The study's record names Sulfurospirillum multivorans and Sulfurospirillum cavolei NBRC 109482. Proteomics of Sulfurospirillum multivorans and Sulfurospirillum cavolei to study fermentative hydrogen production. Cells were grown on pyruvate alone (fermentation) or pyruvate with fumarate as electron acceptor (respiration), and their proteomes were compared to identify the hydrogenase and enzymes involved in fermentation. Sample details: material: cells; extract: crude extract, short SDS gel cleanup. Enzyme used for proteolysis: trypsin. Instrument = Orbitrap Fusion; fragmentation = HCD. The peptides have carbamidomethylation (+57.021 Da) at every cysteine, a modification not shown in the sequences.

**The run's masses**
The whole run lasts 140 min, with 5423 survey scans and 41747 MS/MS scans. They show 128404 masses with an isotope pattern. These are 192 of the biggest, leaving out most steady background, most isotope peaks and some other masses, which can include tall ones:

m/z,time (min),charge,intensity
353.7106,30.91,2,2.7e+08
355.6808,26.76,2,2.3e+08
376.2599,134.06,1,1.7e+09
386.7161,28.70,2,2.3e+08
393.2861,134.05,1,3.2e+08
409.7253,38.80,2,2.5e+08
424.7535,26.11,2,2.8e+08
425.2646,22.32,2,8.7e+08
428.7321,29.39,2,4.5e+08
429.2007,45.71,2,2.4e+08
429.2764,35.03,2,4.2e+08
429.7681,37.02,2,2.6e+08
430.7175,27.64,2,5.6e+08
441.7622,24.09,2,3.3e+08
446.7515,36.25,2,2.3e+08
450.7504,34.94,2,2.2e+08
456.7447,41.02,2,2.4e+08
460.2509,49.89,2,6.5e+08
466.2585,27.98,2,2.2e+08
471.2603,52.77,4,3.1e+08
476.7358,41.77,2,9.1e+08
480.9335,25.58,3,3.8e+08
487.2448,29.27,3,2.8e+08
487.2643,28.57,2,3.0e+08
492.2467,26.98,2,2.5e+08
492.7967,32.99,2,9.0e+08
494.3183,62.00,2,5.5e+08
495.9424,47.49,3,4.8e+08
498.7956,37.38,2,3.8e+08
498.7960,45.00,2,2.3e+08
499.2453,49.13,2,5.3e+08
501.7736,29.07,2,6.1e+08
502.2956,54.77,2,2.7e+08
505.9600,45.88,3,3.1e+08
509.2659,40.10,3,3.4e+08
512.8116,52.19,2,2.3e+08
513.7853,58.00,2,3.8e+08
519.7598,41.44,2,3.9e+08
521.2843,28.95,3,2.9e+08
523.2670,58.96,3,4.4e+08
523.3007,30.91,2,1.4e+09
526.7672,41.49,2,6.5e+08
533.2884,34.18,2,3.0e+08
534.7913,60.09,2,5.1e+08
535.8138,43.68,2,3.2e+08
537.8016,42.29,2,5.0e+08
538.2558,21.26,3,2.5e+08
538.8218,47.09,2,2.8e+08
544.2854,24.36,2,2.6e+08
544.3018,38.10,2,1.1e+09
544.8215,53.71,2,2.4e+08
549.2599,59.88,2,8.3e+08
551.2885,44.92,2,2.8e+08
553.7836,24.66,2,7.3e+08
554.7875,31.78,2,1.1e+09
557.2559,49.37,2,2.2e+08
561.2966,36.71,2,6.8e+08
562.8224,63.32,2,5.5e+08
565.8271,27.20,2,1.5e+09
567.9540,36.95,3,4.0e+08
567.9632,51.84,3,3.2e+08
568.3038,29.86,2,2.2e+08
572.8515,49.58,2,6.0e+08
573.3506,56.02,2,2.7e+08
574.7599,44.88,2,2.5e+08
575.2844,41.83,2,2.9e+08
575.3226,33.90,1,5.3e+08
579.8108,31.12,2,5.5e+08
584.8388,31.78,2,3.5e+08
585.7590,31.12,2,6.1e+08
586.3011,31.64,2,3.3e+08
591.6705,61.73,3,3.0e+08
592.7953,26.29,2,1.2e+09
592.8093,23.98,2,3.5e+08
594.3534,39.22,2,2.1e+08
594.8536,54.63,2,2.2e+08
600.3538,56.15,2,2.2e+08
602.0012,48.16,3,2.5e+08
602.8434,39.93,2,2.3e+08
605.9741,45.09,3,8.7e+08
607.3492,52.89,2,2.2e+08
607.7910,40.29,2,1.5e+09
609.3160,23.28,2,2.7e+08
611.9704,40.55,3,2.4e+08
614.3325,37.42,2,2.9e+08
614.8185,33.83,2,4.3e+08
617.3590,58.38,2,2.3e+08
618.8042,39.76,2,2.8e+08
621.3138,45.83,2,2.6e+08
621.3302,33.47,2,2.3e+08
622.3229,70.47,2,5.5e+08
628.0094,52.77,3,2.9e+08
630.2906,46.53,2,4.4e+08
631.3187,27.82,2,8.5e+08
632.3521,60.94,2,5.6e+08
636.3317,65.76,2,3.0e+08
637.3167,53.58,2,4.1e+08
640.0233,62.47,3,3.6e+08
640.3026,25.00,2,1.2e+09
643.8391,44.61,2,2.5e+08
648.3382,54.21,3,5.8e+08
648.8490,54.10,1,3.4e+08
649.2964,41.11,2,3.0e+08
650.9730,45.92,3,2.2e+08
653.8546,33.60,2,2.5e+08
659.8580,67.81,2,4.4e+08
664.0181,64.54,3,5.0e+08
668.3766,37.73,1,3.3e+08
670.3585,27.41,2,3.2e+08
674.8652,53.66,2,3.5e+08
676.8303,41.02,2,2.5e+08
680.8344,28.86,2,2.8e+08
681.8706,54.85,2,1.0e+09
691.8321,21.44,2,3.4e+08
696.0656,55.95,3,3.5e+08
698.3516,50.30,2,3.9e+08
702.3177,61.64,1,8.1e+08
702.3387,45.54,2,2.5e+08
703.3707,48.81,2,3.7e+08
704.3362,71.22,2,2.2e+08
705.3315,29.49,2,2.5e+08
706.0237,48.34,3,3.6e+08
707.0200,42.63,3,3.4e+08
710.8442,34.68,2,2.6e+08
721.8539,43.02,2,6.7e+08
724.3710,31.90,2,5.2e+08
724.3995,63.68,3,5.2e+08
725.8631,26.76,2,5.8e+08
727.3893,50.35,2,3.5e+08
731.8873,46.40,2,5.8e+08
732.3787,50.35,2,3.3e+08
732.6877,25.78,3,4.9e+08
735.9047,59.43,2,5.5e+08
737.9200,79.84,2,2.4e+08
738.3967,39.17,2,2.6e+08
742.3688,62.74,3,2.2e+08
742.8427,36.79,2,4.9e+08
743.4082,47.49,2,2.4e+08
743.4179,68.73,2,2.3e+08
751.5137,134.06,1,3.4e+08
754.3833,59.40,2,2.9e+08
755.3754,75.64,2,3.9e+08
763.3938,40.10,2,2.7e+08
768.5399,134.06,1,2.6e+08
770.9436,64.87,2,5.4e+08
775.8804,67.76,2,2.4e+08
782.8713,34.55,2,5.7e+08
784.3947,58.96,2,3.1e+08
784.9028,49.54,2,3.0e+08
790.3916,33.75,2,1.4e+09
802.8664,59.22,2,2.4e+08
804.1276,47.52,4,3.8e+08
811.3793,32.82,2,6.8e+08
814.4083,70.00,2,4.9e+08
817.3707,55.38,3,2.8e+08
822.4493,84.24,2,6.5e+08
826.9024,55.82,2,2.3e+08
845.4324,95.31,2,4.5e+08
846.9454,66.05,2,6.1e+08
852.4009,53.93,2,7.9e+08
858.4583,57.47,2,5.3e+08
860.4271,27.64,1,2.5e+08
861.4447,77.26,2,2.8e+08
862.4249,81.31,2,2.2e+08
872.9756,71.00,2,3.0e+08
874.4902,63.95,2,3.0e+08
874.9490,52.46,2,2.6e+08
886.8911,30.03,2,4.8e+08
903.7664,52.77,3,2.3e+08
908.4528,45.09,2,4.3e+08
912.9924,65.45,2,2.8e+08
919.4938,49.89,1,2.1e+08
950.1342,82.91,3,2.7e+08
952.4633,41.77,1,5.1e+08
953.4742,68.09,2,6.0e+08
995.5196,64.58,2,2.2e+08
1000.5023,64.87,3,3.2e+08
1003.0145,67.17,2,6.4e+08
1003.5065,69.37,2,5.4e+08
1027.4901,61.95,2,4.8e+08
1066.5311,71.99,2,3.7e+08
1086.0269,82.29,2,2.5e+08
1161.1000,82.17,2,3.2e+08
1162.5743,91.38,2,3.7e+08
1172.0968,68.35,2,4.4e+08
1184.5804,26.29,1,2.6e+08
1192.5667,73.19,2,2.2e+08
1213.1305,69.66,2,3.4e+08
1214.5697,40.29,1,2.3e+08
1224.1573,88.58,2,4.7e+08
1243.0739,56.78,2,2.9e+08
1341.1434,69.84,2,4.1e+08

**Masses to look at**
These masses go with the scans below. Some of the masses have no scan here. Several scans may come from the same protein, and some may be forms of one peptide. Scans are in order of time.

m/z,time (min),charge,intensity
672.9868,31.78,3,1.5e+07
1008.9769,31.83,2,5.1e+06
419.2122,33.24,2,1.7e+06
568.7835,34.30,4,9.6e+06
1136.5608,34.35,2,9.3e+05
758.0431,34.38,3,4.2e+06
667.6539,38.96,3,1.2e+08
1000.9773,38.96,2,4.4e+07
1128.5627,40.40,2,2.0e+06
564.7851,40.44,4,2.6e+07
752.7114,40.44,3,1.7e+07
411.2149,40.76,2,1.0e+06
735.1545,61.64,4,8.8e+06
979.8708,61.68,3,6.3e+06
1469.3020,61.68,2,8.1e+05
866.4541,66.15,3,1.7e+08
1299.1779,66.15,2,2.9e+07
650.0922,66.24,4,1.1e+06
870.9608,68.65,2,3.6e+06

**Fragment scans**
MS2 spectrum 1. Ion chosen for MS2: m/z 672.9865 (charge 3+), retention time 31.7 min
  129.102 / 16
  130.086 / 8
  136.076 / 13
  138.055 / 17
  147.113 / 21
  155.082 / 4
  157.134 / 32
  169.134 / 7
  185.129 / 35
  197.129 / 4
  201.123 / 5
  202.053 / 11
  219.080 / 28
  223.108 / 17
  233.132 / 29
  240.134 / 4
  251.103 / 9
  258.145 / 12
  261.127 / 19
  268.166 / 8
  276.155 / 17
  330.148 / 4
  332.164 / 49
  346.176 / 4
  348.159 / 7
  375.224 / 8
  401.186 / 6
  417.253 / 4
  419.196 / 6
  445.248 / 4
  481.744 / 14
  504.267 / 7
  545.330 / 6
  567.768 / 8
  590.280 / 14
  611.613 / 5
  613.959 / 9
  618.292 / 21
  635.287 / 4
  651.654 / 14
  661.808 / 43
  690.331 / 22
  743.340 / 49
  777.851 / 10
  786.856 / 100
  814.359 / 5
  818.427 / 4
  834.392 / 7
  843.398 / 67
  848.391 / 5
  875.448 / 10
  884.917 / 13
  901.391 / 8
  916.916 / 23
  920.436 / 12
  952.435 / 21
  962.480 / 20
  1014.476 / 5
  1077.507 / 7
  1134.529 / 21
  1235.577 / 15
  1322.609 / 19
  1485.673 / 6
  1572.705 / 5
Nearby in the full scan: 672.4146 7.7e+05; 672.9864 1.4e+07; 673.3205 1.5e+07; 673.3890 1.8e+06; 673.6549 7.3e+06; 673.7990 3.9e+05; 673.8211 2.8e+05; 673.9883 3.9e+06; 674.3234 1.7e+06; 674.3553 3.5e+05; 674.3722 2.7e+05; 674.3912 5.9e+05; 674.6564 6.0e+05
Top candidate: IAM(+15.99)LSYSTGDSGKGEEVEK [0.99]
Protein: Phosphate acetyltransferase (pta, A0AA86DY27)
Explained peaks:
- 147.113: y_1
- 276.155: y_2
- 375.224: y_3
- 504.267: y_4
- 690.331: y_6
- 818.427: y_7
- 875.448: y_8
- 962.480: y_9
- 481.744: y_9²⁺
- 1077.507: y_10
- 1134.529: y_11
- 567.768: y_11²⁺
- 1235.577: y_12
- 618.292: y_12²⁺
- 1322.609: y_13
- 661.808: y_13²⁺
- 1485.673: y_14
- 743.340: y_14²⁺
- 1572.705: y_15
- 786.856: y_15²⁺
- 843.398: y_16²⁺
- 916.916: y_17²⁺
- 611.613: y_17³⁺
- 952.435: y_18²⁺
- 185.129: b_2
- 332.164: b_3
- 445.248: b_4
- 129.102: y_1-H2O
- 130.086: y_1-NH3
- 258.145: y_2-H2O
- 777.851: y_15-H2O²⁺
- 834.392: y_16-H2O²⁺
- 884.917: y_17-CH4SO²⁺
- 920.436: y_18-CH4SO²⁺
- 268.166: b_3-CH4SO
- 157.134: a_2
- 417.253: a_4
- 651.654: p-CH4SO³⁺
- 201.123: internal LS
- 219.080: internal AM(+15.99)
- 223.108: internal SY-CO
- 233.132: internal M(+15.99)L-CO
- 251.103: internal SY
- 261.127: internal M(+15.99)L
- 330.148: internal M(+15.99)LS-H2O
- 348.159: internal M(+15.99)LS
- 419.196: internal AM(+15.99)LS
- 136.076: imm. Y

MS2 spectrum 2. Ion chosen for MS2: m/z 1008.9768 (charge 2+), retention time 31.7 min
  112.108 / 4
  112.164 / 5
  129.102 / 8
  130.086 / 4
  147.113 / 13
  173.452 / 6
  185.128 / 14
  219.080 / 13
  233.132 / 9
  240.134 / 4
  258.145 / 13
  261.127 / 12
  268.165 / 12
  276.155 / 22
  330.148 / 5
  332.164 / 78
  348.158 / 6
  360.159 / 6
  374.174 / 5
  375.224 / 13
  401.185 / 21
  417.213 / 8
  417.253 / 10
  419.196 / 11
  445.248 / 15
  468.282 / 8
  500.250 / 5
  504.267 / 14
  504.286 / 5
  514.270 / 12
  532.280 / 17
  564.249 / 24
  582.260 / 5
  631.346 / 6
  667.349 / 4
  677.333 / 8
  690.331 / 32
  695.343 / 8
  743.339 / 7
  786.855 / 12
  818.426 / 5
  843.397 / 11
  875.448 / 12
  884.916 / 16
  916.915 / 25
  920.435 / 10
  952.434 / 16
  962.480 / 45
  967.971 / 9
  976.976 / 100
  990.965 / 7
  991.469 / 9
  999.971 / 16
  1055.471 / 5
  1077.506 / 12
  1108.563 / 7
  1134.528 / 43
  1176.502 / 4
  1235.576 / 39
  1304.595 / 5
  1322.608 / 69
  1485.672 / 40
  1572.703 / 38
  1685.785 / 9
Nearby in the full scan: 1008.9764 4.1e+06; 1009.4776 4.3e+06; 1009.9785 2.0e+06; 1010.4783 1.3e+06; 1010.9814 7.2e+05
Same neutral mass as scan 1, in a different charge state and at about the same time. The peaks in common include that scan's y_13, y_14, y_14²⁺, y_15, y_15²⁺, y_16²⁺, y_17²⁺ and y_18²⁺.
Top candidate: IAM(+15.99)LSYSTGDSGKGEEVEK [0.99]
Protein: Phosphate acetyltransferase (pta, A0AA86DY27)
Explained peaks:
- 147.113: y_1
- 276.155: y_2
- 375.224: y_3
- 504.267: y_4
- 690.331: y_6
- 818.426: y_7
- 875.448: y_8
- 962.480: y_9
- 1077.506: y_10
- 1134.528: y_11
- 1235.576: y_12
- 1322.608: y_13
- 1485.672: y_14
- 743.339: y_14²⁺
- 1572.703: y_15
- 786.855: y_15²⁺
- 1685.785: y_16
- 843.397: y_16²⁺
- 916.915: y_17²⁺
- 952.434: y_18²⁺
- 185.128: b_2
- 332.164: b_3
- 445.248: b_4
- 532.280: b_5
- 695.343: b_6
- 1055.471: b_10
- 129.102: y_1-H2O
- 130.086: y_1-NH3
- 258.145: y_2-H2O
- 1304.595: y_13-H2O
- 884.916: y_17-CH4SO²⁺
- 920.435: y_18-CH4SO²⁺
- 268.165: b_3-CH4SO
- 468.282: b_5-CH4SO
- 514.270: b_5-H2O
- 631.346: b_6-CH4SO
- 677.333: b_6-H2O
- 991.469: b_10-CH4SO
- 417.253: a_4
- 504.286: a_5
- 667.349: a_6
- 976.976: p-CH4SO²⁺
- 999.971: p-H2O²⁺
- 219.080: internal AM(+15.99)
- 233.132: internal M(+15.99)L-CO
- 261.127: internal M(+15.99)L
- 330.148: internal M(+15.99)LS-H2O
- 348.158: internal M(+15.99)LS
- 419.196: internal AM(+15.99)LS

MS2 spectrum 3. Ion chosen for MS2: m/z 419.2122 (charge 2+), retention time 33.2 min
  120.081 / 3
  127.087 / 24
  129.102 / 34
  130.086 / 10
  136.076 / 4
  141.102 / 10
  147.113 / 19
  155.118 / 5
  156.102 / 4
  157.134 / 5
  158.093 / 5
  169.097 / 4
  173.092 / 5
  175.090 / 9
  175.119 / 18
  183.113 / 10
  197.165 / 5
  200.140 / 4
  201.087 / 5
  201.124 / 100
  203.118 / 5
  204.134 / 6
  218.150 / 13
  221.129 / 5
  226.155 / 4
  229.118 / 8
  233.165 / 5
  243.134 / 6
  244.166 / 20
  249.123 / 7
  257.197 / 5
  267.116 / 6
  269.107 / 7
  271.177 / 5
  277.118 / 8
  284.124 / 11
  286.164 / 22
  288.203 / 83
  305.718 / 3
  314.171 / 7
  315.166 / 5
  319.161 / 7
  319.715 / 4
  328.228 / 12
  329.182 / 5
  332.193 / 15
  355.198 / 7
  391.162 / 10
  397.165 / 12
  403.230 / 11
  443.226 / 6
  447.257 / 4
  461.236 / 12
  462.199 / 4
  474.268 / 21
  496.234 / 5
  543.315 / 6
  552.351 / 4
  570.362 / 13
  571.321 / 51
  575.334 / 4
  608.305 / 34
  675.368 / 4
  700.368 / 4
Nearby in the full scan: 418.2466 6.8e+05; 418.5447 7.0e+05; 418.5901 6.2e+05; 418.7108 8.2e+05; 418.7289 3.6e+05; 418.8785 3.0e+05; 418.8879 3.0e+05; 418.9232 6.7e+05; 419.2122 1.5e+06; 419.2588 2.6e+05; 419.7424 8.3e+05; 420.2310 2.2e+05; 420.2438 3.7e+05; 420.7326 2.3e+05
Top candidate: DLFENAK with an M+1 precursor [0.90]
Explained peaks:
- 147.113: y_1
- 218.150: y_2
- 332.193: y_3
- 461.236: y_4
- 608.305: y_5
- 229.118: b_2
- 129.102: y_1-H2O
- 130.086: y_1-NH3
- 200.140: y_2-H2O
- 315.166: y_3-NH3
- 443.226: y_4-H2O
- 201.124: a_2
- 391.162: internal FEN
- 462.199: internal FENA
- 120.081: imm. F
Looks chimeric with: KKIEALPADLR/3 at m/z 418.59, with y_1 175.119, b_2 257.197, y_2 288.203, y_3 403.230, y_4 474.268, b_5 570.362, y_5 571.321

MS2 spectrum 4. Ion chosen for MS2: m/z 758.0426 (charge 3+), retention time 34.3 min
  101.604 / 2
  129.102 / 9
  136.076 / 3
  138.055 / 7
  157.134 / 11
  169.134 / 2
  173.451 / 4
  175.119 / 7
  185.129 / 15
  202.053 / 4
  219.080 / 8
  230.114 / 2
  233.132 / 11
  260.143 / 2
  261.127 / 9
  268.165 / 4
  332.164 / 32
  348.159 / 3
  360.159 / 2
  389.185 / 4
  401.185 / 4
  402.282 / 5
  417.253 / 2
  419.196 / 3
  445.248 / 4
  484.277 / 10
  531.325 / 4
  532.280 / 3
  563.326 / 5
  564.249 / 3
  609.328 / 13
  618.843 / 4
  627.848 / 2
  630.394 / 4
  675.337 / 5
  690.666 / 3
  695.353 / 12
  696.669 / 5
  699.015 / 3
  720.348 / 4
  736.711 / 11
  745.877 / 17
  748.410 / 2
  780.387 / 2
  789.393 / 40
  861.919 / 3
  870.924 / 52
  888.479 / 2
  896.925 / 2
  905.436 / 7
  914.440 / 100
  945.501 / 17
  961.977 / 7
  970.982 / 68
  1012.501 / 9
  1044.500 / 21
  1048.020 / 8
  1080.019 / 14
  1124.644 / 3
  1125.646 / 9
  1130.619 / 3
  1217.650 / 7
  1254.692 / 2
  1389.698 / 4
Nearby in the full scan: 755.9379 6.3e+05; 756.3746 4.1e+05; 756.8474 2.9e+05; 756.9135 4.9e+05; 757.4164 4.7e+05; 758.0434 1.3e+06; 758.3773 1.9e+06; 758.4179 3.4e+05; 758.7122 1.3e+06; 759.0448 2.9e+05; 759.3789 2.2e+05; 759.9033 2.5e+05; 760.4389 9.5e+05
Against scan 2, the neutral mass is about 255.17 Da heavier. Shared peaks include that scan's b_2, b_3, b_4 and b_5. Moved by the same mass: scan 2's y_1 to 402.282 (y_3 here), y_2 to 531.325 (y_4 here), y_3 to 630.394 (y_5 here), y_6 to 945.501 (y_8 here), y_8 to 1130.619 (y_10 here).
Top candidate: IAM(+15.99)LSYSTGDSGKGEEVEKVR [0.99]
Protein: Phosphate acetyltransferase (pta, A0AA86DY27)
Explained peaks:
- 175.119: y_1
- 402.282: y_3
- 531.325: y_4
- 630.394: y_5
- 888.479: y_7
- 945.501: y_8
- 1130.619: y_10
- 1217.650: y_11
- 609.328: y_11²⁺
- 1389.698: y_13
- 745.877: y_14²⁺
- 789.393: y_15²⁺
- 870.924: y_16²⁺
- 914.440: y_17²⁺
- 970.982: y_18²⁺
- 1044.500: y_19²⁺
- 696.669: y_19³⁺
- 1080.019: y_20²⁺
- 720.348: y_20³⁺
- 185.129: b_2
- 332.164: b_3
- 445.248: b_4
- 532.280: b_5
- 780.387: y_15-H2O²⁺
- 861.919: y_16-H2O²⁺
- 905.436: y_17-H2O²⁺
- 961.977: y_18-H2O²⁺
- 1012.501: y_19-CH4SO²⁺
- 1048.020: y_20-CH4SO²⁺
- 268.165: b_3-CH4SO
- 157.134: a_2
- 417.253: a_4
- 736.711: p-CH4SO³⁺
- 219.080: internal AM(+15.99)
- 233.132: internal M(+15.99)L-CO
- 261.127: internal M(+15.99)L
- 348.159: internal M(+15.99)LS
- 419.196: internal AM(+15.99)LS
- 136.076: imm. Y

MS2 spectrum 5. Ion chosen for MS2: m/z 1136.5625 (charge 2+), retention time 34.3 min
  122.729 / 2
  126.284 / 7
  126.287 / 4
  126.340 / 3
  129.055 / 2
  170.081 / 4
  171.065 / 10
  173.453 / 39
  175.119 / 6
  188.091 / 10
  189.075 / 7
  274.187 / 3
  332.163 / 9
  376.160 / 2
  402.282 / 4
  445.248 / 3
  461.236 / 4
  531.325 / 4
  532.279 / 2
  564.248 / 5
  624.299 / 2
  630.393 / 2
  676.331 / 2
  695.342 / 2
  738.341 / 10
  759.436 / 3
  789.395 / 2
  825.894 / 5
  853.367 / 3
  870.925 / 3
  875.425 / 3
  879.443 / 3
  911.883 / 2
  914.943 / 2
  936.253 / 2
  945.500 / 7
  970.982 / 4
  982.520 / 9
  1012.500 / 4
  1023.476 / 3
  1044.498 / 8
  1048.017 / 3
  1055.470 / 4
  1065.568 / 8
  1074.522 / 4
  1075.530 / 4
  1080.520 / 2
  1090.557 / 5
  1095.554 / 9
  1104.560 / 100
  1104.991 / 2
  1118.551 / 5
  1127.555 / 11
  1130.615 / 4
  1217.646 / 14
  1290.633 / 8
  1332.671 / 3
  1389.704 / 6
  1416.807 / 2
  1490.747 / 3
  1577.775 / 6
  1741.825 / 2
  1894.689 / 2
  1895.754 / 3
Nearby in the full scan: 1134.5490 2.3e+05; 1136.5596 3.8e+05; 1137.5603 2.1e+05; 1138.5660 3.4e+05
Same neutral mass as scan 4, in a different charge state and at about the same time. Recurring here: that scan's y_8, y_10, y_11, y_13, y_15²⁺, y_16²⁺, y_18²⁺ and y_19²⁺.
Top candidate: IAM(+15.99)LSYSTGDSGKGEEVEKVR [0.99]
Protein: Phosphate acetyltransferase (pta, A0AA86DY27)
Explained peaks:
- 175.119: y_1
- 274.187: y_2
- 402.282: y_3
- 531.325: y_4
- 630.393: y_5
- 759.436: y_6
- 945.500: y_8
- 1130.615: y_10
- 1217.646: y_11
- 1332.671: y_12
- 1389.704: y_13
- 1490.747: y_14
- 1577.775: y_15
- 789.395: y_15²⁺
- 870.925: y_16²⁺
- 970.982: y_18²⁺
- 1044.498: y_19²⁺
- 332.163: b_3
- 445.248: b_4
- 532.279: b_5
- 695.342: b_6
- 1055.470: b_10
- 1012.500: y_19-CH4SO²⁺
- 1104.560: p-CH4SO²⁺
- 1127.555: p-H2O²⁺

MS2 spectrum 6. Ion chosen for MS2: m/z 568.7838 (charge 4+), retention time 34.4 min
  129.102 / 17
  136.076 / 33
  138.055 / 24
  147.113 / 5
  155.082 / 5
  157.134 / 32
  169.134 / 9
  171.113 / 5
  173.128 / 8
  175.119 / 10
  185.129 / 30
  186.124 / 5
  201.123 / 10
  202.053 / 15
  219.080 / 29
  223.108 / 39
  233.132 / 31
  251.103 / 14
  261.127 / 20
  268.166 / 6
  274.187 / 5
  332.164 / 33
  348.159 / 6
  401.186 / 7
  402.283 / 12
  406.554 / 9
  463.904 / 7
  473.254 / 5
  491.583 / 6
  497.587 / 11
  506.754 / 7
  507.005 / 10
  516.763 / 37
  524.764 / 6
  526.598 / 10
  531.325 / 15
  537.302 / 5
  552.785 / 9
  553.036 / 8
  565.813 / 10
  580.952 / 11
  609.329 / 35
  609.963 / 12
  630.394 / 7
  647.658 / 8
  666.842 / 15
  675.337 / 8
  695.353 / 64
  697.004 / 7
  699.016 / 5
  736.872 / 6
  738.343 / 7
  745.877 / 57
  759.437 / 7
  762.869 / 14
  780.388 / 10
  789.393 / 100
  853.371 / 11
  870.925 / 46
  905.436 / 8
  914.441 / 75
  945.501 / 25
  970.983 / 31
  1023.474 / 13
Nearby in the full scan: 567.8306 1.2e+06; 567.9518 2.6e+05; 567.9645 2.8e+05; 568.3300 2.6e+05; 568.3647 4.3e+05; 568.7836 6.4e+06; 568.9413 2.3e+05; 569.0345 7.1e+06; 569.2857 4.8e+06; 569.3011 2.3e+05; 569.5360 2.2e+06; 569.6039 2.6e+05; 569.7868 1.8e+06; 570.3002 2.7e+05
The same neutral mass as scan 4, in a different charge state and at about the same time. Shared peaks include that scan's y_5, y_8, y_11²⁺, y_14²⁺, y_15²⁺, y_16²⁺, y_17²⁺ and y_18²⁺.
Top candidate: IAM(+15.99)LSYSTGDSGKGEEVEKVR [0.99]
Protein: Phosphate acetyltransferase (pta, A0AA86DY27)
Explained peaks:
- 175.119: y_1
- 274.187: y_2
- 402.283: y_3
- 531.325: y_4
- 630.394: y_5
- 759.437: y_6
- 945.501: y_8
- 473.254: y_8²⁺
- 537.302: y_9²⁺
- 565.813: y_10²⁺
- 609.329: y_11²⁺
- 406.554: y_11³⁺
- 666.842: y_12²⁺
- 463.904: y_13³⁺
- 745.877: y_14²⁺
- 497.587: y_14³⁺
- 789.393: y_15²⁺
- 526.598: y_15³⁺
- 870.925: y_16²⁺
- 580.952: y_16³⁺
- 914.441: y_17²⁺
- 609.963: y_17³⁺
- 970.983: y_18²⁺
- 647.658: y_18³⁺
- 185.129: b_2
- 332.164: b_3
- 736.872: y_14-H2O²⁺
- 780.388: y_15-H2O²⁺
- 905.436: y_17-H2O²⁺
- 268.166: b_3-CH4SO
- 157.134: a_2
- 552.785: p-CH4SO⁴⁺
- 173.128: internal LS-CO
- 186.124: internal GK
- 201.123: internal LS
- 219.080: internal AM(+15.99)
- 223.108: internal SY-CO
- 233.132: internal M(+15.99)L-CO
- 251.103: internal SY
- 261.127: internal M(+15.99)L
- 348.159: internal M(+15.99)LS
- 136.076: imm. Y
- 553.036: p-CH4SO⁴⁺ isotope

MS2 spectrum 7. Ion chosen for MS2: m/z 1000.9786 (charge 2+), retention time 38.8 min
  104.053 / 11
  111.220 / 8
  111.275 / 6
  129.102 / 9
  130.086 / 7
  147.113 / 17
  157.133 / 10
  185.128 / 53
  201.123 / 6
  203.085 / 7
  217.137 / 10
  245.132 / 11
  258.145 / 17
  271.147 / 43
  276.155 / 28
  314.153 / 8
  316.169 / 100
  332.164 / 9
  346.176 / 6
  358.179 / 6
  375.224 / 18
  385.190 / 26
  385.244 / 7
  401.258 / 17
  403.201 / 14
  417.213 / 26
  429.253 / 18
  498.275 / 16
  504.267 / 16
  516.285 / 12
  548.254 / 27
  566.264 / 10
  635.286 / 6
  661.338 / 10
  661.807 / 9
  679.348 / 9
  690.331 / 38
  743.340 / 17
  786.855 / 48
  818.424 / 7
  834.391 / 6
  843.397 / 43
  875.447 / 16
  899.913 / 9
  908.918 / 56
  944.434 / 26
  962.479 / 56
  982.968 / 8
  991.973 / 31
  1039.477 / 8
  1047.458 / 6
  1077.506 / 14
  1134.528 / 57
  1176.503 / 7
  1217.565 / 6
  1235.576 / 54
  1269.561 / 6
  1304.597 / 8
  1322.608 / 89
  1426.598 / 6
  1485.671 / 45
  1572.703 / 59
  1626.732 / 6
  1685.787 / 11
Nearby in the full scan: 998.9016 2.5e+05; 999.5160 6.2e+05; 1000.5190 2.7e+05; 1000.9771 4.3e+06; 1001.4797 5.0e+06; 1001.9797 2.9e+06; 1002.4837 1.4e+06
Compared with scan 1, this peptide measures about 16.00 Da lighter. Shared peaks include that scan's y_12, y_13, y_13²⁺, y_14, y_14²⁺, y_15, y_15²⁺ and y_16²⁺. Shifted by that mass, divided by the ion's charge: that scan's b_3 to 316.169, b_4 to 429.253, y_17²⁺ to 908.918, y_18²⁺ to 944.434.
Top candidate: IAMLSYSTGDSGKGEEVEK [0.99]
Protein: Phosphate acetyltransferase (pta, A0AA86DY27)
Explained peaks:
- 147.113: y_1
- 276.155: y_2
- 375.224: y_3
- 504.267: y_4
- 690.331: y_6
- 818.424: y_7
- 875.447: y_8
- 962.479: y_9
- 1077.506: y_10
- 1134.528: y_11
- 1235.576: y_12
- 1322.608: y_13
- 661.807: y_13²⁺
- 1485.671: y_14
- 743.340: y_14²⁺
- 1572.703: y_15
- 786.855: y_15²⁺
- 1685.787: y_16
- 843.397: y_16²⁺
- 908.918: y_17²⁺
- 944.434: y_18²⁺
- 185.128: b_2
- 316.169: b_3
- 429.253: b_4
- 516.285: b_5
- 679.348: b_6
- 1039.477: b_10
- 1626.732: b_16
- 129.102: y_1-H2O
- 130.086: y_1-NH3
- 258.145: y_2-H2O
- 1217.565: y_12-H2O
- 1304.597: y_13-H2O
- 834.391: y_16-H2O²⁺
- 899.913: y_17-H2O²⁺
- 498.275: b_5-H2O
- 661.338: b_6-H2O
- 157.133: a_2
- 401.258: a_4
- 991.973: p-H2O²⁺
- 201.123: internal LS
- 203.085: internal AM
- 217.137: internal ML-CO
- 245.132: internal ML
- 314.153: internal MLS-H2O
- 332.164: internal MLS
- 403.201: internal AMLS
- 104.053: imm. M

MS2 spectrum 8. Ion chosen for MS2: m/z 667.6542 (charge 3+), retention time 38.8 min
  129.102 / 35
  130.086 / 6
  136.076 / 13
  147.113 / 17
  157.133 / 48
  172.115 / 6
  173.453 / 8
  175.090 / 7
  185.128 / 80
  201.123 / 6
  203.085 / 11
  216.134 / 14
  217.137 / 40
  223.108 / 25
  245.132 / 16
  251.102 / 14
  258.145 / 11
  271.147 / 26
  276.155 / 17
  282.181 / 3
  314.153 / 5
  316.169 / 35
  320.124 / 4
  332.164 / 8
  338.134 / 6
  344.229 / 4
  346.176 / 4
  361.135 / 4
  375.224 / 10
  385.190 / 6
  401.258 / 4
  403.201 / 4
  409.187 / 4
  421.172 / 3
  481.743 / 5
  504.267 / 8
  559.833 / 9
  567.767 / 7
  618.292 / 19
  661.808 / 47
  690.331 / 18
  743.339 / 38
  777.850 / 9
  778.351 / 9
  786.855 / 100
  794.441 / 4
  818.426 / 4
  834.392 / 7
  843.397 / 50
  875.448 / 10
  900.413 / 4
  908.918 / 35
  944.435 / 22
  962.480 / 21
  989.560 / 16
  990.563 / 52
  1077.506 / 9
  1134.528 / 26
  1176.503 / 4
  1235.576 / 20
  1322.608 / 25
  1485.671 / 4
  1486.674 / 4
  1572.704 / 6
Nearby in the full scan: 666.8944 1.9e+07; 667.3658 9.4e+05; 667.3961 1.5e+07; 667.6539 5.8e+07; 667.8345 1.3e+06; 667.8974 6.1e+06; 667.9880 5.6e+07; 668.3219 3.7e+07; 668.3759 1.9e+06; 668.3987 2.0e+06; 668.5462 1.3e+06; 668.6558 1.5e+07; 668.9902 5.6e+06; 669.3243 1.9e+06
The same neutral mass as scan 7, in a different charge state and at about the same time. The peaks in common include scan 7's y_13²⁺, y_14, y_14²⁺, y_15, y_15²⁺, y_16²⁺, y_17²⁺ and y_18²⁺.
Top candidate: IAMLSYSTGDSGKGEEVEK [0.99]
Protein: Phosphate acetyltransferase (pta, A0AA86DY27)
Explained peaks:
- 147.113: y_1
- 276.155: y_2
- 375.224: y_3
- 504.267: y_4
- 690.331: y_6
- 818.426: y_7
- 875.448: y_8
- 962.480: y_9
- 481.743: y_9²⁺
- 1077.506: y_10
- 1134.528: y_11
- 567.767: y_11²⁺
- 1235.576: y_12
- 618.292: y_12²⁺
- 1322.608: y_13
- 661.808: y_13²⁺
- 1485.671: y_14
- 743.339: y_14²⁺
- 1572.704: y_15
- 786.855: y_15²⁺
- 843.397: y_16²⁺
- 908.918: y_17²⁺
- 944.435: y_18²⁺
- 185.128: b_2
- 316.169: b_3
- 129.102: y_1-H2O
- 130.086: y_1-NH3
- 258.145: y_2-H2O
- 777.850: y_15-H2O²⁺
- 834.392: y_16-H2O²⁺
- 157.133: a_2
- 175.090: internal AM-CO
- 201.123: internal LS
- 203.085: internal AM
- 217.137: internal ML-CO
- 223.108: internal SY-CO
- 245.132: internal ML
- 251.102: internal SY
- 314.153: internal MLS-H2O
- 320.124: internal SYS-H2O
- 332.164: internal MLS
- 338.134: internal SYS
- 361.135: internal STGD
- 403.201: internal AMLS
- 136.076: imm. Y
- 778.351: y_15-H2O²⁺ isotope
- 1486.674: y_14 isotope

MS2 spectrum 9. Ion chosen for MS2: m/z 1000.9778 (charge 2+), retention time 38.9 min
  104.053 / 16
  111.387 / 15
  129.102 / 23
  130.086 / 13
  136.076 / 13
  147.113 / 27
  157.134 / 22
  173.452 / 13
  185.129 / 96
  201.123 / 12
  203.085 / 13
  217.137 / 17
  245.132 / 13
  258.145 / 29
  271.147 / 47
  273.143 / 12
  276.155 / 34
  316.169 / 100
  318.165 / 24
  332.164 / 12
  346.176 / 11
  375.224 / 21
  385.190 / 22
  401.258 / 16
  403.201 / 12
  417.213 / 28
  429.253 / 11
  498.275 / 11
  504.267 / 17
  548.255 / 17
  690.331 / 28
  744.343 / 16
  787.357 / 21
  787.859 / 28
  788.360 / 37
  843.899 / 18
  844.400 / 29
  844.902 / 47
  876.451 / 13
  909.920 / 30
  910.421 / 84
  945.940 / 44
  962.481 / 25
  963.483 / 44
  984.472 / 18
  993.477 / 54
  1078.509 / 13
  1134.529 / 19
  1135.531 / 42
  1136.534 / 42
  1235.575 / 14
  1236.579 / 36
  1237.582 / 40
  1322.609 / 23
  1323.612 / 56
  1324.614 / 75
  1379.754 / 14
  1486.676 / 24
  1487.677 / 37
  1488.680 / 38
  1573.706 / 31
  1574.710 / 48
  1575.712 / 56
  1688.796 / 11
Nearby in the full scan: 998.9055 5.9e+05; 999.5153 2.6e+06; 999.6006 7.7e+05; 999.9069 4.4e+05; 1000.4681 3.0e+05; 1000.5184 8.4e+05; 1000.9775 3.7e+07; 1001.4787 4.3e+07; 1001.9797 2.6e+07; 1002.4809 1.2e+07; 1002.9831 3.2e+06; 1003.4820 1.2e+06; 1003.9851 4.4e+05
Same neutral mass as scan 8, at another charge and at about the same time. The peaks in common include that scan's y_2, y_3, y_4, y_6, y_9, y_11, y_12 and y_13.
Top candidate: IAMLSYSTGDSGKGEEVEK [0.99]
Protein: Phosphate acetyltransferase (pta, A0AA86DY27)
Explained peaks:
- 147.113: y_1
- 276.155: y_2
- 375.224: y_3
- 504.267: y_4
- 690.331: y_6
- 962.481: y_9
- 1134.529: y_11
- 1235.575: y_12
- 1322.609: y_13
- 185.129: b_2
- 316.169: b_3
- 429.253: b_4
- 129.102: y_1-H2O
- 130.086: y_1-NH3
- 258.145: y_2-H2O
- 498.275: b_5-H2O
- 157.134: a_2
- 401.258: a_4
- 332.164: internal MLS
- 403.201: internal AMLS
- 104.053: imm. M
- 136.076: imm. Y

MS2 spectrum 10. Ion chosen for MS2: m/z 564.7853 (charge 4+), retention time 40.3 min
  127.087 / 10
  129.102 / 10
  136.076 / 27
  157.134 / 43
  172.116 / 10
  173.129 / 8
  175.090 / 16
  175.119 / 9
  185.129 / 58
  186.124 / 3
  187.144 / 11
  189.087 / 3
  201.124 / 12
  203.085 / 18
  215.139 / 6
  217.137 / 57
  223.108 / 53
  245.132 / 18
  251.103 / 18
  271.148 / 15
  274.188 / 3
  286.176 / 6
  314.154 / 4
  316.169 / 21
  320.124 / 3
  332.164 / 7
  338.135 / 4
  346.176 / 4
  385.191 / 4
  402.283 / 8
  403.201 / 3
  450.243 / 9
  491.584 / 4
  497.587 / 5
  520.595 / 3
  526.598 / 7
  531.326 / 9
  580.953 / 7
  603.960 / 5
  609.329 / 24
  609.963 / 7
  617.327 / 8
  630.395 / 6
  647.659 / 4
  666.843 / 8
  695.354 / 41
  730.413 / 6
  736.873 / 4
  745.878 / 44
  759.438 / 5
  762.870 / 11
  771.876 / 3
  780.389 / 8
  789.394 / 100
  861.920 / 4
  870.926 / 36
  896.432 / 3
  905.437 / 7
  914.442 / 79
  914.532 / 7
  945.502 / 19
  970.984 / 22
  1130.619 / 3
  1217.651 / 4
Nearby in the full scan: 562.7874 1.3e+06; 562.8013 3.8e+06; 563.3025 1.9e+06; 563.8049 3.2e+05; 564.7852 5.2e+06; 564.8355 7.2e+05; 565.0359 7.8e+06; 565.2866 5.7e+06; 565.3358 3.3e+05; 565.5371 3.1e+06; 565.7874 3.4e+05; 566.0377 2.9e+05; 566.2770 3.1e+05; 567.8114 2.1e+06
Compared with scan 4, this peptide measures about 15.99 Da lighter. The peaks in common include that scan's y_10, y_11, y_11²⁺, y_14²⁺, y_15²⁺, y_16²⁺, y_17²⁺ and y_18²⁺. Shifted by that mass: scan 4's b_3 to 316.169.
Top candidate: IAMLSYSTGDSGKGEEVEKVR [0.99]
Protein: Phosphate acetyltransferase (pta, A0AA86DY27)
Explained peaks:
- 175.119: y_1
- 274.188: y_2
- 402.283: y_3
- 531.326: y_4
- 630.395: y_5
- 759.438: y_6
- 945.502: y_8
- 1130.619: y_10
- 1217.651: y_11
- 609.329: y_11²⁺
- 666.843: y_12²⁺
- 695.354: y_13²⁺
- 745.878: y_14²⁺
- 497.587: y_14³⁺
- 789.394: y_15²⁺
- 526.598: y_15³⁺
- 870.926: y_16²⁺
- 580.953: y_16³⁺
- 914.442: y_17²⁺
- 609.963: y_17³⁺
- 970.984: y_18²⁺
- 647.659: y_18³⁺
- 185.129: b_2
- 316.169: b_3
- 736.873: y_14-H2O²⁺
- 780.389: y_15-H2O²⁺
- 861.920: y_16-H2O²⁺
- 905.437: y_17-H2O²⁺
- 157.134: a_2
- 173.129: internal LS-CO
- 175.090: internal AM-CO
- 186.124: internal GK
- 189.087: internal ST
- 201.124: internal LS
- 203.085: internal AM
- 217.137: internal ML-CO
- 223.108: internal SY-CO
- 245.132: internal ML
- 251.103: internal SY
- 314.154: internal MLS-H2O
- 320.124: internal SYS-H2O
- 332.164: internal MLS
- 338.135: internal SYS
- 403.201: internal AMLS
- 136.076: imm. Y

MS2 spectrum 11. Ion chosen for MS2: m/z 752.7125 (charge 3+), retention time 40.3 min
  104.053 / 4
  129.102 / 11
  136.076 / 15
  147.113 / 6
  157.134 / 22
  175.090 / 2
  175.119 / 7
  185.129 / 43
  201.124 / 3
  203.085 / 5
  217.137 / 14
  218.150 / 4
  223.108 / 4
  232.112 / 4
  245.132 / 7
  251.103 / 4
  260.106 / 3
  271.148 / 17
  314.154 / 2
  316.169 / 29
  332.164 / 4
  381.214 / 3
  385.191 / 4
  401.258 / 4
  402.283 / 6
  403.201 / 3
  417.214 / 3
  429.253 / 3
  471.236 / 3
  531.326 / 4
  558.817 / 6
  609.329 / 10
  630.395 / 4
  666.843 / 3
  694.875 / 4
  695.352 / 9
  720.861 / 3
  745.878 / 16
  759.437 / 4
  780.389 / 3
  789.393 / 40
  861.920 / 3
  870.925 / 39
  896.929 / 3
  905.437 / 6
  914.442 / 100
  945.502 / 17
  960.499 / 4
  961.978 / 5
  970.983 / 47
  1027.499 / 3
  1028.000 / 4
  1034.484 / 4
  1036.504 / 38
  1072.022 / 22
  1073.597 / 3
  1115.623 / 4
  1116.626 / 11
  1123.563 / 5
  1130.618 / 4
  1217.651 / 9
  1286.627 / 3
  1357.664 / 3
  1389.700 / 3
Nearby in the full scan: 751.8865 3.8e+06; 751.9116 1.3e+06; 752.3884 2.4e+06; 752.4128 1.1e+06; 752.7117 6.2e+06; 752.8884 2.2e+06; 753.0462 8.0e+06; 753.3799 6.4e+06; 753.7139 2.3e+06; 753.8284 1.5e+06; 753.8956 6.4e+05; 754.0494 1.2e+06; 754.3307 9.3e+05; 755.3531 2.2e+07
Same neutral mass as scan 10, at another charge and at about the same time. The peaks in common include scan 10's y_11²⁺, y_12²⁺, y_13²⁺, y_14²⁺, y_15²⁺, y_16²⁺, y_17²⁺ and y_18²⁺.
Top candidate: IAMLSYSTGDSGKGEEVEKVR [0.99]
Protein: Phosphate acetyltransferase (pta, A0AA86DY27)
Explained peaks:
- 175.119: y_1
- 402.283: y_3
- 531.326: y_4
- 630.395: y_5
- 759.437: y_6
- 945.502: y_8
- 1073.597: y_9
- 1130.618: y_10
- 1217.651: y_11
- 609.329: y_11²⁺
- 666.843: y_12²⁺
- 1389.700: y_13
- 695.352: y_13²⁺
- 745.878: y_14²⁺
- 789.393: y_15²⁺
- 870.925: y_16²⁺
- 914.442: y_17²⁺
- 970.983: y_18²⁺
- 1036.504: y_19²⁺
- 1072.022: y_20²⁺
- 185.129: b_2
- 316.169: b_3
- 429.253: b_4
- 780.389: y_15-H2O²⁺
- 861.920: y_16-H2O²⁺
- 905.437: y_17-H2O²⁺
- 961.978: y_18-H2O²⁺
- 1027.499: y_19-H2O²⁺
- 1028.000: y_19-NH3²⁺
- 157.134: a_2
- 401.258: a_4
- 175.090: internal AM-CO
- 201.124: internal LS
- 203.085: internal AM
- 217.137: internal ML-CO
- 223.108: internal SY-CO
- 245.132: internal ML
- 251.103: internal SY
- 314.154: internal MLS-H2O
- 332.164: internal MLS
- 403.201: internal AMLS
- 104.053: imm. M
- 136.076: imm. Y

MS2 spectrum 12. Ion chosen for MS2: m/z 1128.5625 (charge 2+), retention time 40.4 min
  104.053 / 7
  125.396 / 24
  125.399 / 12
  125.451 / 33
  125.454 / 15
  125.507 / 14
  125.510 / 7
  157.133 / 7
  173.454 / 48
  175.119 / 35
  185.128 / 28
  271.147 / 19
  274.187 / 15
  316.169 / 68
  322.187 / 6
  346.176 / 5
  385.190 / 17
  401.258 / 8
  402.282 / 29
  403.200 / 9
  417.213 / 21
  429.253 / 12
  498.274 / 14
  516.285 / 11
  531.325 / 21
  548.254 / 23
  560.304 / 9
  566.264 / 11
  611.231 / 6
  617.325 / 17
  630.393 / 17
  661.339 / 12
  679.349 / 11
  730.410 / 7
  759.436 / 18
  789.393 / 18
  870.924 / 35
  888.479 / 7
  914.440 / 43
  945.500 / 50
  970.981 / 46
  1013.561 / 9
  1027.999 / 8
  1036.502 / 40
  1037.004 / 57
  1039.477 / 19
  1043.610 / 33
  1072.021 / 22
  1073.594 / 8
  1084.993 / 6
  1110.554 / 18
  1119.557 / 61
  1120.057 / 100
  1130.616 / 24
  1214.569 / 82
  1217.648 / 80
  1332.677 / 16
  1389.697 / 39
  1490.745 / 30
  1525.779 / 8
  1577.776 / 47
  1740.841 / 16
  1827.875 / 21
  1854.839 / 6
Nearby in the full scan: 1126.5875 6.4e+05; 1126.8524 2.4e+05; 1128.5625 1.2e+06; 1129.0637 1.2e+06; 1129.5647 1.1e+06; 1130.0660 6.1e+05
Same neutral mass as scan 10, in a different charge state and at about the same time. The peaks in common include that scan's y_6, y_8, y_10, y_11, y_15²⁺, y_16²⁺, y_17²⁺ and y_18²⁺.
Top candidate: IAMLSYSTGDSGKGEEVEKVR [0.99]
Protein: Phosphate acetyltransferase (pta, A0AA86DY27)
Explained peaks:
- 175.119: y_1
- 274.187: y_2
- 402.282: y_3
- 531.325: y_4
- 630.393: y_5
- 759.436: y_6
- 888.479: y_7
- 945.500: y_8
- 1073.594: y_9
- 1130.616: y_10
- 1217.648: y_11
- 1332.677: y_12
- 1389.697: y_13
- 1490.745: y_14
- 1577.776: y_15
- 789.393: y_15²⁺
- 1740.841: y_16
- 870.924: y_16²⁺
- 1827.875: y_17
- 914.440: y_17²⁺
- 970.981: y_18²⁺
- 1036.502: y_19²⁺
- 1072.021: y_20²⁺
- 185.128: b_2
- 316.169: b_3
- 429.253: b_4
- 516.285: b_5
- 679.349: b_6
- 1039.477: b_10
- 1854.839: b_18
- 498.274: b_5-H2O
- 661.339: b_6-H2O
- 157.133: a_2
- 401.258: a_4
- 1119.557: p-H2O²⁺
- 1120.057: p-NH3²⁺
- 403.200: internal AMLS
- 104.053: imm. M
- 1037.004: y_19²⁺ isotope

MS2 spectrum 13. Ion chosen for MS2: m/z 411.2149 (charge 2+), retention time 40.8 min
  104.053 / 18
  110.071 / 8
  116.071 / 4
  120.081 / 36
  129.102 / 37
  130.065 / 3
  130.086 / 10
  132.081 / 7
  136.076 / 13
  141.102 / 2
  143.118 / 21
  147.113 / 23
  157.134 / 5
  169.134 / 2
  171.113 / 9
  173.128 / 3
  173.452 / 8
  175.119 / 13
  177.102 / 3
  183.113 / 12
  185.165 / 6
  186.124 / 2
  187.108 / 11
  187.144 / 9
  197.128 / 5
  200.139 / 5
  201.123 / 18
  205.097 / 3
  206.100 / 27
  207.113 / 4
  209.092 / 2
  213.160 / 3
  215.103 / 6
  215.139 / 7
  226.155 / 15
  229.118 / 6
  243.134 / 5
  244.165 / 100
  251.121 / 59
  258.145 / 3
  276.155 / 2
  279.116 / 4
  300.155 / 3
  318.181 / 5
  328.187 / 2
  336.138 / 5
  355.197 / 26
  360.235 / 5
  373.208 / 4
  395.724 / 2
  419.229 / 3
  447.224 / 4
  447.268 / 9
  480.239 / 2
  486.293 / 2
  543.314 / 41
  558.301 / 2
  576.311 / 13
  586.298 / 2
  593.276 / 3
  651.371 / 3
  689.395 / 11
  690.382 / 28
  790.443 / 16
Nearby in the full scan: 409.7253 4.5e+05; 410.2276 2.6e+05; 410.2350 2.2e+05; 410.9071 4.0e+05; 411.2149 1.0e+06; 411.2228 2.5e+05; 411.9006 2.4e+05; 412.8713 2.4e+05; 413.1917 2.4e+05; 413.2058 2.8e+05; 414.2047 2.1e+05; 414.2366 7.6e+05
Top candidate: MFGIEPK [0.99]
Protein: Phosphate acetyltransferase (pta, A0AA86DY27)
Explained peaks:
- 147.113: y_1
- 244.165: y_2
- 373.208: y_3
- 486.293: y_4
- 543.314: y_5
- 690.382: y_6
- 279.116: b_2
- 336.138: b_3
- 129.102: y_1-H2O
- 130.086: y_1-NH3
- 226.155: y_2-H2O
- 355.197: y_3-H2O
- 251.121: a_2
- 143.118: internal GI-CO
- 171.113: internal GI
- 177.102: internal FG-CO
- 205.097: internal FG
- 215.139: internal IE-CO
- 243.134: internal IE
- 300.155: internal GIE
- 318.181: internal FGI
- 447.224: internal FGIE
- 104.053: imm. M
- 120.081: imm. F

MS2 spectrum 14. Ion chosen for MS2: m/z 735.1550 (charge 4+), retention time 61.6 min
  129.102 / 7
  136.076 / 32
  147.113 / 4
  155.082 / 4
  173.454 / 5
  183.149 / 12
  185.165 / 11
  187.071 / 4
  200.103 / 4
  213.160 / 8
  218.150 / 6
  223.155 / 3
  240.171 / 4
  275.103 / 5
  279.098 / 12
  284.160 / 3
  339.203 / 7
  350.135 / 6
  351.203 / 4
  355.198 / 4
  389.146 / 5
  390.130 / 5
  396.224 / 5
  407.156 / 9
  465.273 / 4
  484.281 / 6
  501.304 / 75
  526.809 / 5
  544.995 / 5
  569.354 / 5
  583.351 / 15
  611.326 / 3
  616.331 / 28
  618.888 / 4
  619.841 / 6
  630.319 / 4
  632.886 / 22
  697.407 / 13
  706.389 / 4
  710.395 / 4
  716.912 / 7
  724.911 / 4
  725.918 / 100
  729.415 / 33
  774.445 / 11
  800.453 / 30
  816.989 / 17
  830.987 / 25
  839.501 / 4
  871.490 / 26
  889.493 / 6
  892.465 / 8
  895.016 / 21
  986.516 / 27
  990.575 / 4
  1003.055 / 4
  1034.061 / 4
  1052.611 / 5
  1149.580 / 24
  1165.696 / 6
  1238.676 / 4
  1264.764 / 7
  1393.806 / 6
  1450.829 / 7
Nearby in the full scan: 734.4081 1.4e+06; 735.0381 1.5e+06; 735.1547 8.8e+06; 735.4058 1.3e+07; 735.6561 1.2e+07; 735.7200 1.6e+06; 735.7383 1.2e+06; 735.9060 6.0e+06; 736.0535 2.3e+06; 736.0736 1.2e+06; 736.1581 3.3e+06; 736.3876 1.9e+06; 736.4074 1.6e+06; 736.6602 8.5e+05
Top candidate: IVKETRPDLLVEGPIQYDAAIDPSVAK [0.99]
Protein: Phosphate acetyltransferase (pta, A0AA86DY27)
Explained peaks:
- 147.113: y_1
- 218.150: y_2
- 501.304: y_5
- 616.331: y_6
- 729.415: y_7
- 800.453: y_8
- 871.490: y_9
- 986.516: y_10
- 1149.580: y_11
- 213.160: b_2
- 1052.611: b_9
- 526.809: b_9²⁺
- 1165.696: b_10
- 583.351: b_10²⁺
- 1264.764: b_11
- 632.886: b_11²⁺
- 1393.806: b_12
- 697.407: b_12²⁺
- 465.273: b_12³⁺
- 1450.829: b_13
- 725.918: b_13²⁺
- 484.281: b_13³⁺
- 774.445: b_14²⁺
- 830.987: b_15²⁺
- 895.016: b_16²⁺
- 1034.061: b_18²⁺
- 129.102: y_1-H2O
- 630.319: y_12-H2O²⁺
- 716.912: b_13-H2O²⁺
- 185.165: a_2
- 155.082: internal GP
- 187.071: internal EG
- 279.098: internal YD
- 284.160: internal PSV
- 339.203: internal PIQ
- 350.135: internal YDA
- 355.198: internal PSVA
- 396.224: internal GPIQ
- 407.156: internal QYD
- 136.076: imm. Y

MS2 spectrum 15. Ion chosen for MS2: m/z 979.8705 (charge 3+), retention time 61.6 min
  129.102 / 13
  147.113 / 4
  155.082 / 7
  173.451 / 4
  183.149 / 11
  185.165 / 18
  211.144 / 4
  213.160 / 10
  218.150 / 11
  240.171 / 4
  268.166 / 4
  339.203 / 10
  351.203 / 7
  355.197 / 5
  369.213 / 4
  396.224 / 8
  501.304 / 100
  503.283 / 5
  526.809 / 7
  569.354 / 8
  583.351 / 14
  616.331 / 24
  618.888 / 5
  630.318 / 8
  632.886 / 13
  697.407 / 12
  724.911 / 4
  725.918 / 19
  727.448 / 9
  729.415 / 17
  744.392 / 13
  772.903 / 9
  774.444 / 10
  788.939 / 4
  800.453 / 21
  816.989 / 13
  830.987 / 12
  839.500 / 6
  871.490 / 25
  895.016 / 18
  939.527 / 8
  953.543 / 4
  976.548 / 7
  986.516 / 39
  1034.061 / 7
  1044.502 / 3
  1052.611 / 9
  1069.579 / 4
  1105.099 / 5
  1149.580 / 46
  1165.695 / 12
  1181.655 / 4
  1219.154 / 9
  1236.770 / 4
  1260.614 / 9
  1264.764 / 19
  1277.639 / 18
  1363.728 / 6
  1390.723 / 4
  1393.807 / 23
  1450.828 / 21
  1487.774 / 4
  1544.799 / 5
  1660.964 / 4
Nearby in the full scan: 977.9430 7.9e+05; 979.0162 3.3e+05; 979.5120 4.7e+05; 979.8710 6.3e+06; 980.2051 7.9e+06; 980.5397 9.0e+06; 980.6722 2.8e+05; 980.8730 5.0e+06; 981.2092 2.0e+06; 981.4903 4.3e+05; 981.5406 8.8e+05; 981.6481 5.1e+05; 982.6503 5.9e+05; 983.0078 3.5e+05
The same neutral mass as scan 14, in a different charge state and at about the same time. Shared peaks include scan 14's y_2, y_5, y_6, y_7, y_8, y_9, y_10 and y_11.
Top candidate: IVKETRPDLLVEGPIQYDAAIDPSVAK [0.99]
Protein: Phosphate acetyltransferase (pta, A0AA86DY27)
Explained peaks:
- 147.113: y_1
- 218.150: y_2
- 501.304: y_5
- 616.331: y_6
- 729.415: y_7
- 800.453: y_8
- 871.490: y_9
- 986.516: y_10
- 1149.580: y_11
- 1277.639: y_12
- 1390.723: y_13
- 1487.774: y_14
- 744.392: y_14²⁺
- 1544.799: y_15
- 772.903: y_15²⁺
- 213.160: b_2
- 727.448: b_6
- 939.527: b_8
- 1052.611: b_9
- 526.809: b_9²⁺
- 1165.695: b_10
- 583.351: b_10²⁺
- 1264.764: b_11
- 632.886: b_11²⁺
- 1393.807: b_12
- 697.407: b_12²⁺
- 1450.828: b_13
- 725.918: b_13²⁺
- 774.444: b_14²⁺
- 1660.964: b_15
- 830.987: b_15²⁺
- 895.016: b_16²⁺
- 976.548: b_17²⁺
- 1034.061: b_18²⁺
- 1069.579: b_19²⁺
- 1105.099: b_20²⁺
- 1219.154: b_22²⁺
- 129.102: y_1-H2O
- 1260.614: y_12-NH3
- 630.318: y_12-H2O²⁺
- 185.165: a_2
- 1236.770: a_11
- 155.082: internal GP
- 183.149: internal PI-CO
- 211.144: internal PI
- 268.166: internal GPI
- 339.203: internal PIQ
- 355.197: internal PSVA
- 396.224: internal GPIQ

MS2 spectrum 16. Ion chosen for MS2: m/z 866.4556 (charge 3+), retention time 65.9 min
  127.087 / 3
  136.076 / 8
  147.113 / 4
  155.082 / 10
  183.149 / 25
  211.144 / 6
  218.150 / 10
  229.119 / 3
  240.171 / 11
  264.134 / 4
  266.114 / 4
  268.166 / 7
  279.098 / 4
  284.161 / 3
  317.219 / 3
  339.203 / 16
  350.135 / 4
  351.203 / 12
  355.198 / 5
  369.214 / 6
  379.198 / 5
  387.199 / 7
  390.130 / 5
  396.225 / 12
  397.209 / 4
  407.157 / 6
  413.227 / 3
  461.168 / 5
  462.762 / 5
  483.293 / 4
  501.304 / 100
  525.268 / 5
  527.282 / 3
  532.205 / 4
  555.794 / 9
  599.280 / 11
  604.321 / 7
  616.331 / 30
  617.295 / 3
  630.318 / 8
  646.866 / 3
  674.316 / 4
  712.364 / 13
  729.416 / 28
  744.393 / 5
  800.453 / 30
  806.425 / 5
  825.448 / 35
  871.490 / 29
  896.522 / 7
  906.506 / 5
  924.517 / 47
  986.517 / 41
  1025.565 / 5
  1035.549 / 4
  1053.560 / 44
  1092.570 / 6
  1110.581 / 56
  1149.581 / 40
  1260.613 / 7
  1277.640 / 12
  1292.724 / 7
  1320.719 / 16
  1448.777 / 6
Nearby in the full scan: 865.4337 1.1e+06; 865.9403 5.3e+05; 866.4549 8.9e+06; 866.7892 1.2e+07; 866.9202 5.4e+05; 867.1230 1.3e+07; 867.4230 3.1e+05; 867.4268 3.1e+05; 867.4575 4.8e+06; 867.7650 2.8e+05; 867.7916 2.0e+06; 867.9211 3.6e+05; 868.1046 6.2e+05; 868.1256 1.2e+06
Compared with scan 15, the neutral mass is about 340.24 Da lighter. Recurring here: scan 15's y_6, y_7, y_8, y_9, y_10, y_11, y_12 and y_14²⁺. Shifted by that mass, divided by the ion's charge: that scan's b_6 to 387.199 (b_3 here), b_8 to 599.280 (b_5 here), b_9 to 712.364 (b_6 here), b_10 to 825.448 (b_7 here), b_10²⁺ to 413.227 (b_7²⁺ here).
Top candidate: ETRPDLLVEGPIQYDAAIDPSVAK [0.99]
Protein: Phosphate acetyltransferase (pta, A0AA86DY27)
Explained peaks:
- 147.113: y_1
- 218.150: y_2
- 317.219: y_3
- 501.304: y_5
- 616.331: y_6
- 729.416: y_7
- 800.453: y_8
- 871.490: y_9
- 986.517: y_10
- 1149.581: y_11
- 1277.640: y_12
- 744.393: y_14²⁺
- 387.199: b_3
- 599.280: b_5
- 712.364: b_6
- 825.448: b_7
- 413.227: b_7²⁺
- 924.517: b_8
- 462.762: b_8²⁺
- 1053.560: b_9
- 527.282: b_9²⁺
- 1110.581: b_10
- 555.794: b_10²⁺
- 604.321: b_11²⁺
- 1320.719: b_12
- 1448.777: b_13
- 806.425: b_14²⁺
- 483.293: y_5-H2O
- 1260.613: y_12-NH3
- 630.318: y_12-H2O²⁺
- 906.506: b_8-H2O
- 1035.549: b_9-H2O
- 1092.570: b_10-H2O
- 896.522: a_8
- 1025.565: a_9
- 1292.724: a_12
- 127.087: internal GP-CO
- 155.082: internal GP
- 183.149: internal PI-CO
- 211.144: internal PI
- 229.119: internal DL
- 268.166: internal GPI
- 279.098: internal YD
- 284.161: internal PSV
- 339.203: internal PIQ
- 350.135: internal YDA
- 355.198: internal PSVA
- 396.225: internal GPIQ
- 397.209: internal EGPI
- 407.157: internal QYD
- 617.295: internal PIQYD
- 136.076: imm. Y

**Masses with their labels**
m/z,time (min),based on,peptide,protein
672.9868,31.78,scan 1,IAM(+15.99)LSYSTGDSGKGEEVEK,pta
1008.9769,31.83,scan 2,IAM(+15.99)LSYSTGDSGKGEEVEK,pta
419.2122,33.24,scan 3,DLFENAK with an M+1 precursor,-
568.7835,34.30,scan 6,IAM(+15.99)LSYSTGDSGKGEEVEKVR,pta
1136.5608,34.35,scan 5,IAM(+15.99)LSYSTGDSGKGEEVEKVR,pta
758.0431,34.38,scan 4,IAM(+15.99)LSYSTGDSGKGEEVEKVR,pta
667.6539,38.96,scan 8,IAMLSYSTGDSGKGEEVEK,pta
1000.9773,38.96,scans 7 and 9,IAMLSYSTGDSGKGEEVEK,pta
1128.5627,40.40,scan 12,IAMLSYSTGDSGKGEEVEKVR,pta
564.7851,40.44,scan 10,IAMLSYSTGDSGKGEEVEKVR,pta
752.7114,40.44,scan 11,IAMLSYSTGDSGKGEEVEKVR,pta
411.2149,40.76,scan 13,MFGIEPK,pta
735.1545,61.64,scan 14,IVKETRPDLLVEGPIQYDAAIDPSVAK,pta
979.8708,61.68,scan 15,IVKETRPDLLVEGPIQYDAAIDPSVAK,pta
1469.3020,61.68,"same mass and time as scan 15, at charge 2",IVKETRPDLLVEGPIQYDAAIDPSVAK,pta
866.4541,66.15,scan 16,ETRPDLLVEGPIQYDAAIDPSVAK,pta
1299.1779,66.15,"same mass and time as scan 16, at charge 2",ETRPDLLVEGPIQYDAAIDPSVAK,pta
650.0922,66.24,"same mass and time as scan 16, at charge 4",ETRPDLLVEGPIQYDAAIDPSVAK,pta
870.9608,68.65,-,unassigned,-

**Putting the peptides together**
- Scans 1, 2, 4, 5, 6, 7, 8, 9, 10, 11, 12, 13, 14, 15 and 16: 5 peptides of Phosphate acetyltransferase (pta, A0AA86DY27). These scans cover residues 563-590 and 595-621 of its 702 residues.